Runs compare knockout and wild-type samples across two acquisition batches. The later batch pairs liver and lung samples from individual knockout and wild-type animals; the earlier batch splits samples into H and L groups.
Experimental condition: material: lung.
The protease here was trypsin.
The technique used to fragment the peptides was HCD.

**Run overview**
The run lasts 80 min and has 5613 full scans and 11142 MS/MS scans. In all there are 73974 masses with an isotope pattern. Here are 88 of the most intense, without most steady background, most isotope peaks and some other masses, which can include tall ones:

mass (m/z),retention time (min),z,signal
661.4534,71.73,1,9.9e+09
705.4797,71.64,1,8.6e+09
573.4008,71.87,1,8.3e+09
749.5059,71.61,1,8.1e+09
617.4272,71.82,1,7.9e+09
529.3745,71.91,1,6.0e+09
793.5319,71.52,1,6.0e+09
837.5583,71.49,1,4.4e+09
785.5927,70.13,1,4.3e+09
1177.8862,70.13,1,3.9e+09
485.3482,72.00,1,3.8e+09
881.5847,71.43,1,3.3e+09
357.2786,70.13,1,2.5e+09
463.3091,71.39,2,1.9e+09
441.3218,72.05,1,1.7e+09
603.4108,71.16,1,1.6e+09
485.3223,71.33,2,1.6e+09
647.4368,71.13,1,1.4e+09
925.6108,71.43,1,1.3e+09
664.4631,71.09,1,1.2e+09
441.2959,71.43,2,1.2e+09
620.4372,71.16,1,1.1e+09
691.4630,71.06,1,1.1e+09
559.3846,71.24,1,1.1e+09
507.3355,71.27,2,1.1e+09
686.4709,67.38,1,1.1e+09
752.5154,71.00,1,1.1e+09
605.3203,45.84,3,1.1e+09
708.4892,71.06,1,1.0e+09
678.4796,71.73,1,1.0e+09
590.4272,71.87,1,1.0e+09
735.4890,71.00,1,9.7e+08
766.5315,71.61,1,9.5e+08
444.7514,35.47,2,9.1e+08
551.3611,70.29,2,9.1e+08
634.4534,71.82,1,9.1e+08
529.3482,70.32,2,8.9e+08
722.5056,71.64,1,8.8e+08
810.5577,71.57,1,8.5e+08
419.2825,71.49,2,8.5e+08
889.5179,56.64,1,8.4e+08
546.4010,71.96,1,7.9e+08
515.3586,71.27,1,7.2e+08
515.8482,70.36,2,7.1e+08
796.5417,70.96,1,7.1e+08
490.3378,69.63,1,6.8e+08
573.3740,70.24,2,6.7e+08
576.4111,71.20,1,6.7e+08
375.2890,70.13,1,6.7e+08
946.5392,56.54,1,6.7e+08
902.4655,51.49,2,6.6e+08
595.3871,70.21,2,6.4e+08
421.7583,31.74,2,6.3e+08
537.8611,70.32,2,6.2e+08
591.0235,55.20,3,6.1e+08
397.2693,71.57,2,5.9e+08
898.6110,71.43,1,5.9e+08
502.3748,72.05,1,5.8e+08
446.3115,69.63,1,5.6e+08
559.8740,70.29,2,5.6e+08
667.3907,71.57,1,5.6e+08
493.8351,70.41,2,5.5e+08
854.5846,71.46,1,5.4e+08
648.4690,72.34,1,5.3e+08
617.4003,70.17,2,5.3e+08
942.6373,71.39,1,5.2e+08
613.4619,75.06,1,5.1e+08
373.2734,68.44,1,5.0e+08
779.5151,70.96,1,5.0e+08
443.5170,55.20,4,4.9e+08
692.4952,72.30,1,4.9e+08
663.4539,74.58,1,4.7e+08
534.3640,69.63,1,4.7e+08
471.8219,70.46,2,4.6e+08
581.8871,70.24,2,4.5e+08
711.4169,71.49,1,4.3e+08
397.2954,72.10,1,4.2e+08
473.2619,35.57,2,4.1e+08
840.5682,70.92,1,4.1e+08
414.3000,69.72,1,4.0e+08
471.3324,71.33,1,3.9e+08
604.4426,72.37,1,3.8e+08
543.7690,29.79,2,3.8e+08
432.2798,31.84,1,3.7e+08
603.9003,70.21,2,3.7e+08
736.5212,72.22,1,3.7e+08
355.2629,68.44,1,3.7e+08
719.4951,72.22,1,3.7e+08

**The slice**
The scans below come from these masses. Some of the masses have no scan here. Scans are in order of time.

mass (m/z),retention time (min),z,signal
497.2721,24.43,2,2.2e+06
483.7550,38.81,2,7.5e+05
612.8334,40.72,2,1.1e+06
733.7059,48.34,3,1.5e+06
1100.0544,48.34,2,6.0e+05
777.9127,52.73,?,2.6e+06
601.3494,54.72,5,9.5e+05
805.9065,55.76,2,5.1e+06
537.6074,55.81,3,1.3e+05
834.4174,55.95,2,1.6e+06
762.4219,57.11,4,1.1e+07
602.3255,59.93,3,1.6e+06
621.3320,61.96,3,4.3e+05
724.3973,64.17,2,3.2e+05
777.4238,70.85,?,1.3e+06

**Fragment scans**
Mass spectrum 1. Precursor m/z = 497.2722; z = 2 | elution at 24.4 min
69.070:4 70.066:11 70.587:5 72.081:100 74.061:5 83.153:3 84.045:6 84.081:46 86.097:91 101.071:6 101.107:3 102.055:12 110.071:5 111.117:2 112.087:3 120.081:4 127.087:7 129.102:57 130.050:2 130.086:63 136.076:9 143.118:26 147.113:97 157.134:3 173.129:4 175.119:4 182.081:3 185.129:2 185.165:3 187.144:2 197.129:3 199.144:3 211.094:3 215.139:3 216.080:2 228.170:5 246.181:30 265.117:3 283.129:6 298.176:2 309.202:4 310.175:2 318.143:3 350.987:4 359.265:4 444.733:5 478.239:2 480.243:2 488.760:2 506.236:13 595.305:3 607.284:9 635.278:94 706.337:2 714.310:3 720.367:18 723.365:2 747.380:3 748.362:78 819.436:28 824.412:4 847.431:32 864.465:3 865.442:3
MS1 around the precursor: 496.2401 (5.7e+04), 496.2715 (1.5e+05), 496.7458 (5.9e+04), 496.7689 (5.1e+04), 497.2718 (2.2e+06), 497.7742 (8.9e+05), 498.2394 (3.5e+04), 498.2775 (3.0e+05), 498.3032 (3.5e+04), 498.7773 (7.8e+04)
Ion assignments: 72.081 immonium V, 84.045 immonium E-H2O, 84.081 immonium K-NH3, 86.097 immonium L/I, 101.107 immonium K, 102.055 immonium E, 112.087 immonium R-NH3, 129.102 y1-H2O, 130.086 y1-NH3, 136.076 immonium Y, 147.113 y1, 228.170 y2-H2O, 246.181 y2, 318.143 b4 2+, 359.265 y3, 478.239 a3, 488.760 precursor-NH3 2+, 506.236 b3, 607.284 a4, 635.278 b4, 720.367 a5, 748.362 b5, 819.436 a6, 847.431 b6
Potential peptides:
  (+57.02)-RYEEIVK (0.35)
  RYE(+57.02)EIVK (0.05)
The peaks do not settle the modification site.

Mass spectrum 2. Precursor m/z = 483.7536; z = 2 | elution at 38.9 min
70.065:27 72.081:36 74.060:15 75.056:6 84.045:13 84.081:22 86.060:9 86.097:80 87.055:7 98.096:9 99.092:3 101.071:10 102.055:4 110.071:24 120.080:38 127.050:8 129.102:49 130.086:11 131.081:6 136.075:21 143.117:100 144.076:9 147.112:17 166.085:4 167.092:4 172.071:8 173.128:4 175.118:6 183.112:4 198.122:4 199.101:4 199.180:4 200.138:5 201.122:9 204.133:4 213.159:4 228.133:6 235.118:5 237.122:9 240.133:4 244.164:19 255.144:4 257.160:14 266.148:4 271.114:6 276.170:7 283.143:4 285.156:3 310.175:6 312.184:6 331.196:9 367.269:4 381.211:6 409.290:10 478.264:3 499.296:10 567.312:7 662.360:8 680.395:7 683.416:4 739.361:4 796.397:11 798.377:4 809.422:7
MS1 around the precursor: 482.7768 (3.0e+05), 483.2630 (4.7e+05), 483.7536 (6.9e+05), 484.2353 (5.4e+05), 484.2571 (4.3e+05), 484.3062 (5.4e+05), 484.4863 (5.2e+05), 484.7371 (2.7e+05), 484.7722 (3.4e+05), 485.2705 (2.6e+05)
Ion assignments: 70.065 immonium P, 84.081 immonium K-NH3, 86.097 immonium L/I, 87.055 immonium N, 120.080 immonium F, 129.102 y1-H2O, 130.086 y1-NH3, 143.117 a1, 144.076 int. GN-CO, 147.112 y1, 172.071 int. GN, 200.138 a2, 228.133 b2, 244.164 y2, 331.196 y3, 478.264 y4, 796.397 y7
Potential peptides:
  (+57.02)-LGNFFSPK (0.75)

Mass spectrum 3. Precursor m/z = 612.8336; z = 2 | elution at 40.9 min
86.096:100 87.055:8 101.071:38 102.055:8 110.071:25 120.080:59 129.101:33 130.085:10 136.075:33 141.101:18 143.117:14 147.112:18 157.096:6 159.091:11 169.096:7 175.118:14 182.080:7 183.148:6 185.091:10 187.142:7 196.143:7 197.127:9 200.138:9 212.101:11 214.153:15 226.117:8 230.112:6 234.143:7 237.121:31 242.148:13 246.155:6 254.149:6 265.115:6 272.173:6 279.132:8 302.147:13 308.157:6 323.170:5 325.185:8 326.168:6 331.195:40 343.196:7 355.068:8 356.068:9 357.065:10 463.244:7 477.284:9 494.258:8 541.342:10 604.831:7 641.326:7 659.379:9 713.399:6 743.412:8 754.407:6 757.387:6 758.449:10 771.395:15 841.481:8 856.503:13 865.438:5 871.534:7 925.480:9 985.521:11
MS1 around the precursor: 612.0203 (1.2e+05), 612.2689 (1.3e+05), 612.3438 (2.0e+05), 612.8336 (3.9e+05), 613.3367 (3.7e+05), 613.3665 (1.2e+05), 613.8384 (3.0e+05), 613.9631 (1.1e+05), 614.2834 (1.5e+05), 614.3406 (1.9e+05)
Ion assignments: 86.096 immonium L/I, 101.071 a1, 120.080 immonium F, 129.101 y1-H2O, 130.085 y1-NH3, 136.075 immonium Y, 147.112 y1, 157.096 int. PS-CO, 185.091 int. PS, 212.101 b2-H2O, 214.153 int. IQ-CO, 230.112 b2, 234.143 y2, 242.148 int. IQ, 325.185 b3-H2O, 326.168 b3-NH3, 331.195 y3, 343.196 b3, 494.258 y4, 641.326 y5, 713.399 b6-H2O, 754.407 y6, 865.438 y7-NH3
Potential peptides:
  QTIQIFYPSK (0.99)

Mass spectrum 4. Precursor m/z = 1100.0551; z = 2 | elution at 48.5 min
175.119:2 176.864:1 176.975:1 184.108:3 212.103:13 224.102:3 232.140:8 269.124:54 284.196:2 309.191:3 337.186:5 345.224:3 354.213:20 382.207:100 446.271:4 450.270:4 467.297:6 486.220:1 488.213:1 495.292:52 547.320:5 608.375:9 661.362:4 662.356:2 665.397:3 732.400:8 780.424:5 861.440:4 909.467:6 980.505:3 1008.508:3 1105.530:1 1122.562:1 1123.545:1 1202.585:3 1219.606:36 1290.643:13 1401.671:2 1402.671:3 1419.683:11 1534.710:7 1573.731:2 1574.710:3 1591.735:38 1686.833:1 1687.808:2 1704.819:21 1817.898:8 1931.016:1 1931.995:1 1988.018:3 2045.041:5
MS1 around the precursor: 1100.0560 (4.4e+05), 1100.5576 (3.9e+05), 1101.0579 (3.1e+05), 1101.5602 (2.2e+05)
Ion assignments: 175.119 y1, 184.108 a2, 212.103 b2, 232.140 y2, 269.124 b3, 284.196 int. GLL, 345.224 y3, 354.213 a4, 382.207 b4, 446.271 y4, 467.297 a5, 488.213 int. PNFE, 495.292 b5, 547.320 y5, 608.375 b6, 661.362 y6, 662.356 y6 M+1, 665.397 b7, 732.400 y7, 780.424 b8, 861.440 y8, 909.467 b9, 980.505 b10, 1008.508 y9, 1105.530 y10-NH3, 1122.562 y10, 1202.585 y11-NH3, 1219.606 y11, 1290.643 y12, 1401.671 y13-H2O, 1402.671 y13-H2O M+1, 1419.683 y13, 1534.710 y14, 1573.731 y15-H2O, 1574.710 y15-NH3, 1591.735 y15, 1704.819 y16, 1817.898 y17, 1988.018 y19, 2045.041 y20
Potential peptides:
  (+57.02)-PGGLLLGDEAPNFEANTTIGR (0.90)

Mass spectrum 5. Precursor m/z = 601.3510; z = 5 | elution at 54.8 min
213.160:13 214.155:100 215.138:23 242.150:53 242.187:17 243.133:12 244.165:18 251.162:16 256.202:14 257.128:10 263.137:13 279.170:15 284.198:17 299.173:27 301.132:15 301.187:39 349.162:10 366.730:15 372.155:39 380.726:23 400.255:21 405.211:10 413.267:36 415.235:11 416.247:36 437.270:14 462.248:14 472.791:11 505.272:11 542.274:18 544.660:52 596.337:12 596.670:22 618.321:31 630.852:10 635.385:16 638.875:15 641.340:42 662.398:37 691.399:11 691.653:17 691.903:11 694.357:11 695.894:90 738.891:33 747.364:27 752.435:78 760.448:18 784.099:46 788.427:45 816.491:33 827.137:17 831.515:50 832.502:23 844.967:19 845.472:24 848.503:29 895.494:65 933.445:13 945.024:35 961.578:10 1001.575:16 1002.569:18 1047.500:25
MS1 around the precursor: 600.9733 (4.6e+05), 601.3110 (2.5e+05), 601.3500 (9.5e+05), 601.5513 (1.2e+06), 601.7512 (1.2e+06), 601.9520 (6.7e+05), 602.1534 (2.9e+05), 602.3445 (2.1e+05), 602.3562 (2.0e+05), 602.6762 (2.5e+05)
Ion assignments: 214.155 a2, 242.150 b2, 244.165 y2, 284.198 int. GLL, 299.173 b3, 301.187 y3, 349.162 int. PGGH, 400.255 y4, 462.248 int. PGGHL, 694.357 y6, 738.891 y12 2+, 784.099 y21 3+, 788.427 y13 2+, 844.967 y14 2+, 845.472 y14 2+ M+1, 895.494 y15 2+, 945.024 y16 2+, 1001.575 precursor 3+
Potential peptides:
  (+57.02)-LAGLLKPGGHLVTLVTLRFQHYMVGPK (0.40)
  LAGLLKPGGH(+57.02)LVTLVTLRFQHYMVGPK (0.15)
The peaks do not settle the modification site.

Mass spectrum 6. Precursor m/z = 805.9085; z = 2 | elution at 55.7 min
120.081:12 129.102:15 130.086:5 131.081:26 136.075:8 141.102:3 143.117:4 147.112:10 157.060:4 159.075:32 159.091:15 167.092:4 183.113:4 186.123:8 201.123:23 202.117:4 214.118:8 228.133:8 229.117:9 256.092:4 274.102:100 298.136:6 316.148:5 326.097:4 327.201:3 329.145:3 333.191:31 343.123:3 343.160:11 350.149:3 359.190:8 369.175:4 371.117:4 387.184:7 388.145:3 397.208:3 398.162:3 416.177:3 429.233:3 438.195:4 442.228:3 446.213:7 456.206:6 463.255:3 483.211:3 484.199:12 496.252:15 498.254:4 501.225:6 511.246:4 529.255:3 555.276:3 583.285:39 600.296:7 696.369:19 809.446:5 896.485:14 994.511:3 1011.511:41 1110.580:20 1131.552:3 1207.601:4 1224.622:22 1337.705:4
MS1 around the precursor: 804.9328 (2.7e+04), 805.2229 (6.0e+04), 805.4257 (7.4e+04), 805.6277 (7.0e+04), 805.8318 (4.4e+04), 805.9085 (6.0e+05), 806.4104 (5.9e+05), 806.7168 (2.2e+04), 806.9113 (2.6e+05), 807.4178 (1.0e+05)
Ion assignments: 129.102 y1-H2O, 130.086 y1-NH3, 131.081 a2, 136.075 immonium Y, 147.112 y1, 159.075 b2, 159.091 immonium W, 183.113 int. SI-H2O, 186.123 int. NV-CO, 201.123 int. SI, 214.118 int. NV, 228.133 int. LN, 229.117 int. DL, 256.092 b3-H2O, 274.102 b3, 298.136 int. DSI-H2O, 316.148 int. DSI, 327.201 int. LNV, 329.145 int. NVD, 333.191 y2, 343.160 int. DLN, 350.149 int. YW, 359.190 a4, 369.175 b4-H2O, 387.184 b4, 416.177 int. NVDS, 429.233 int. DSII, 442.228 int. DLNV, 484.199 b5-NH3, 496.252 y3, 501.225 b5, 583.285 y4, 600.296 b6, 696.369 y5, 809.446 y6, 896.485 y7, 1011.511 y8, 1110.580 y9, 1207.601 y10-NH3, 1224.622 y10, 1337.705 y11
Potential peptides:
  SADLNVDSIISYWK (0.99)

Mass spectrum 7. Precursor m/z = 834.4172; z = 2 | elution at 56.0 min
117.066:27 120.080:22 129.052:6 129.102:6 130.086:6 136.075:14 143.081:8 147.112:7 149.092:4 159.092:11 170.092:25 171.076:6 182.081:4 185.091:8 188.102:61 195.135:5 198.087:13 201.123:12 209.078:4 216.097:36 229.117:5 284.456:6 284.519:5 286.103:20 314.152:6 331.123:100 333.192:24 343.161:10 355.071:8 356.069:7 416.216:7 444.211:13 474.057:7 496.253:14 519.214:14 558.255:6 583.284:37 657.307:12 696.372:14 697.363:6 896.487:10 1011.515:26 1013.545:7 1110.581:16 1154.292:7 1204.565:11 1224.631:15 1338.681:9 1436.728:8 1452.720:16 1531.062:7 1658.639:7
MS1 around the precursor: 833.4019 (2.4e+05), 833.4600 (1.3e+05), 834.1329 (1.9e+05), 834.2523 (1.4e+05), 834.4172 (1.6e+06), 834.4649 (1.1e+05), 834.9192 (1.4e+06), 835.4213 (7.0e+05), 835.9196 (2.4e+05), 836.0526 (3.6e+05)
Relative to scan 6, this peptide measures about 57.02 Da heavier. Shared peaks include that scan's y2, y3, y4, y5, y7, y8, y9 and y10. Moved by the same mass: scan 6's b2 to 216.097, b3 to 331.123, b4 to 444.211, b5 to 558.255, b6 to 657.307.
Ion assignments: 117.066 a1, 129.102 y1-H2O, 130.086 y1-NH3, 136.075 immonium Y, 147.112 y1, 159.092 immonium W, 188.102 a2, 198.087 b2-H2O, 201.123 int. SI, 216.097 b2, 229.117 int. DL, 331.123 b3, 333.192 y2, 343.161 int. DLN, 416.216 a4, 444.211 b4, 496.253 y3, 558.255 b5, 583.284 y4, 657.307 b6, 696.372 y5, 896.487 y7, 1011.515 y8, 1110.581 y9, 1224.631 y10, 1452.720 y12
Potential peptides:
  (+57.02)-SADLNVDSIISYWK (0.70)

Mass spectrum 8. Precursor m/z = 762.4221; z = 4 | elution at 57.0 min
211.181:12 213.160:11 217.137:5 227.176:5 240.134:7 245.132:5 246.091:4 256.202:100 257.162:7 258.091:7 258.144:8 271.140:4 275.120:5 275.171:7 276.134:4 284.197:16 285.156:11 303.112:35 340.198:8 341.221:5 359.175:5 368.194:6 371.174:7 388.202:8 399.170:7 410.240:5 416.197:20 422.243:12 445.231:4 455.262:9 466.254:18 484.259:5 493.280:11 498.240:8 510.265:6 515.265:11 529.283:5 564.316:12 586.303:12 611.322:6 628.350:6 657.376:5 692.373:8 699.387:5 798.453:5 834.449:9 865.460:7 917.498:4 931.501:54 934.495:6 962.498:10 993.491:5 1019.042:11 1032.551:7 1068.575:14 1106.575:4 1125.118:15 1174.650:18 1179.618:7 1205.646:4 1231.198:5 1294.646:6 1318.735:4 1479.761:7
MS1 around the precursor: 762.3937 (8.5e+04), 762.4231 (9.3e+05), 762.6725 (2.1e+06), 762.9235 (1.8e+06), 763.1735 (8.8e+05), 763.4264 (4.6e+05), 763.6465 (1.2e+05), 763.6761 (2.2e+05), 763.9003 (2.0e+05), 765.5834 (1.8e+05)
Ion assignments: 213.160 int. IV, 217.137 int. MI-CO, 240.134 int. PAA, 245.132 int. MI, 246.091 int. NM, 256.202 a2, 257.162 y2-H2O, 258.144 y2-NH3, 271.140 int. AAQ, 275.171 y2, 276.134 int. FQ, 284.197 b2, 285.156 int. LGN, 303.112 int. GNM, 341.221 b3, 359.175 int. NMI, 368.194 int. PAAQ, 416.197 int. LGNM, 422.243 y3, 445.231 int. LGHH, 455.262 b4, 466.254 y9 2+, 493.280 y4, 510.265 int. PAAQAA, 564.316 y5, 586.303 b5, 692.373 y6, 699.387 b6, 798.453 b7, 834.449 y8, 865.460 y16 2+, 931.501 y9, 962.498 y18 2+, 1019.042 y19 2+, 1032.551 y10, 1068.575 y20 2+, 1125.118 y21 2+, 1174.650 y22 2+, 1179.618 y11, 1231.198 y23 2+, 1294.646 y12, 1479.761 y14
Potential peptides:
  (+57.02)-LLGNMIVIVLGHHLGKDFTPAAQAAFQK (0.65)

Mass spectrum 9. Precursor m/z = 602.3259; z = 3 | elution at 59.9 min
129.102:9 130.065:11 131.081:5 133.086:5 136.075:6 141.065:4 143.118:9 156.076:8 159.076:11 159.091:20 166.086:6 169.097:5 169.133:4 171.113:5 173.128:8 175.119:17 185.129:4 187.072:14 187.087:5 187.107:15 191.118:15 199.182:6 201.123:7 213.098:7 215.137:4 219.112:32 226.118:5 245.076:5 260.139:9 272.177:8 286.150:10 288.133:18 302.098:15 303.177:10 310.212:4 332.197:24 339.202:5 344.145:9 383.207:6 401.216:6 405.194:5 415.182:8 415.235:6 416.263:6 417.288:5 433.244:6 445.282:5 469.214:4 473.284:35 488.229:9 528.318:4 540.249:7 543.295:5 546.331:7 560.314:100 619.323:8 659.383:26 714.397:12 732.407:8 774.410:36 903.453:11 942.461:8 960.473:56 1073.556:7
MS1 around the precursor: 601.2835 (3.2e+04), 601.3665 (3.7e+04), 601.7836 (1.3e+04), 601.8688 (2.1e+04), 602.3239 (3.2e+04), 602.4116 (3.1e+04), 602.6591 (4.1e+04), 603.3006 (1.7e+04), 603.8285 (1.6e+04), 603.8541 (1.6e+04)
Ion assignments: 143.118 int. IG-CO, 159.076 int. GE-CO, 159.091 immonium W, 169.097 int. VS-H2O, 171.113 int. IG, 175.119 y1, 185.129 int. AL, 187.072 int. GE, 187.107 int. VS, 191.118 a2, 215.137 int. IT, 219.112 b2, 245.076 int. ED, 260.139 int. TW-CO, 286.150 y2-NH3, 288.133 int. TW, 302.098 int. GED, 303.177 y2, 332.197 b3, 344.145 int. EDV, 383.207 int. ITW-H2O, 401.216 int. ITW, 415.182 int. IGED, 416.263 y3, 417.288 a4, 445.282 b4, 473.284 y4, 528.318 b5-H2O, 546.331 b5, 560.314 y5, 659.383 y6, 714.397 b6-H2O, 732.407 b6, 774.410 y7, 903.453 y8, 942.461 y9-H2O, 960.473 y9, 1073.556 y10
Potential peptides:
  FALITWIGEDVSGLQR (0.99)

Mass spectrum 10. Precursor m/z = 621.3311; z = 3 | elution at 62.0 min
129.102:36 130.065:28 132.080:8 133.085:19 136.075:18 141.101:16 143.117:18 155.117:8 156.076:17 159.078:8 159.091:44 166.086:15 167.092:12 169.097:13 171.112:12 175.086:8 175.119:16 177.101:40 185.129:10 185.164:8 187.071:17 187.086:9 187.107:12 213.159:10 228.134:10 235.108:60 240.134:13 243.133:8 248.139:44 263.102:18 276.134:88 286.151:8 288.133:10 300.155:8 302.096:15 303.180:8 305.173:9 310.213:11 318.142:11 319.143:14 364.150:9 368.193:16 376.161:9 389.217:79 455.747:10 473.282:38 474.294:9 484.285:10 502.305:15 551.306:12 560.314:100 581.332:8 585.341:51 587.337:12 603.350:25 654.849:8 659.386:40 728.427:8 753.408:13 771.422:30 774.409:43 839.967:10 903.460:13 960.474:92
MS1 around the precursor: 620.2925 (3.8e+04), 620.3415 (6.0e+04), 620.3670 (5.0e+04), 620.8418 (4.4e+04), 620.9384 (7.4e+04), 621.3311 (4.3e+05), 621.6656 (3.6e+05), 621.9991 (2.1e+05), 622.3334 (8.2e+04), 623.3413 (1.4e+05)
Against scan 9, the neutral mass is about 57.02 Da heavier. The peaks in common include scan 9's y1, y2, y4, y5, y6, y7, y8 and y9. Moved by the same mass: scan 9's b2 to 276.134, b3 to 389.217, b4 to 502.305, b5 to 603.350.
Ion assignments: 143.117 int. IG-CO, 159.078 int. GE-CO, 159.091 immonium W, 169.097 int. VS-H2O, 171.112 int. IG, 175.119 y1, 177.101 a1, 185.129 int. AL, 187.071 int. GE, 187.107 int. VS, 248.139 a2, 276.134 b2, 286.151 y2-NH3, 288.133 int. TW, 300.155 int. IGE, 302.096 int. GED, 303.180 y2, 389.217 b3, 473.282 y4, 502.305 b4, 560.314 y5, 585.341 b5-H2O, 603.350 b5, 659.386 y6, 771.422 b6-H2O, 774.409 y7, 903.460 y8, 960.474 y9
Potential peptides:
  (+57.02)-FALITWIGEDVSGLQR (0.70)

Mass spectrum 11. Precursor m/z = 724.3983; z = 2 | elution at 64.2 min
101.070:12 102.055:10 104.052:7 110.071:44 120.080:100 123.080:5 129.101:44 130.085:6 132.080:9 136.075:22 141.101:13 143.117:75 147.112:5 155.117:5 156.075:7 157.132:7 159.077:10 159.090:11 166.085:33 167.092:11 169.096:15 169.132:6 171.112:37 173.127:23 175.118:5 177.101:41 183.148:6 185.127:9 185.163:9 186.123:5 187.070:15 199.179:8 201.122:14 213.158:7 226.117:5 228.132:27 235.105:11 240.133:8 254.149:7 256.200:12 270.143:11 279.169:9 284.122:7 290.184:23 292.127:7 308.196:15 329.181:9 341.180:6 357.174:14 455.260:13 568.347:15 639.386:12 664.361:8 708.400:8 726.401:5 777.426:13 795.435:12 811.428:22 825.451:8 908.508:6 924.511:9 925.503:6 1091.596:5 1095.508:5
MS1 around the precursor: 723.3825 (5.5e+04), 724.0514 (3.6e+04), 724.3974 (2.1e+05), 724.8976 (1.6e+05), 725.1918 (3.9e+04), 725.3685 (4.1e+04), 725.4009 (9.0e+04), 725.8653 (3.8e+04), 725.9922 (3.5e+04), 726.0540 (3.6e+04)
Ion assignments: 102.055 immonium E, 120.080 immonium F, 143.117 a2, 166.085 y1, 171.112 b2, 228.132 b3, 279.169 y2, 284.122 int. GEP, 308.196 int. PPL, 329.181 a4, 357.174 b4, 455.260 int. PPLF, 568.347 int. PPLFL, 639.386 int. PPLFLA, 664.361 b7, 811.428 b8, 924.511 b9, 925.503 b9 M+1, 1091.596 y10
Potential peptides:
  AVGEPPLFLASSIF (0.99)

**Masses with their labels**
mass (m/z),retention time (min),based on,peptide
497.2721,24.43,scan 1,(+57.02)-RYEEIVK (only a guess)
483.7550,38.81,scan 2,(+57.02)-LGNFFSPK (uncertain)
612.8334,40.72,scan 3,QTIQIFYPSK
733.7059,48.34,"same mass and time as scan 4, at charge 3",(+57.02)-PGGLLLGDEAPNFEANTTIGR
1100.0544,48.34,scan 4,(+57.02)-PGGLLLGDEAPNFEANTTIGR
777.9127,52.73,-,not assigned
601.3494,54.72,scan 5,(+57.02)-LAGLLKPGGHLVTLVTLRFQHYMVGPK (only a guess)
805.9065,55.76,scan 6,SADLNVDSIISYWK
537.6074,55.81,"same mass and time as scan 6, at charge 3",SADLNVDSIISYWK
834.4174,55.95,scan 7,(+57.02)-SADLNVDSIISYWK (uncertain)
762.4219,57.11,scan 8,(+57.02)-LLGNMIVIVLGHHLGKDFTPAAQAAFQK (uncertain)
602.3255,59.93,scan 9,FALITWIGEDVSGLQR
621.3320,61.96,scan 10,(+57.02)-FALITWIGEDVSGLQR (uncertain)
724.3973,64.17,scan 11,AVGEPPLFLASSIF
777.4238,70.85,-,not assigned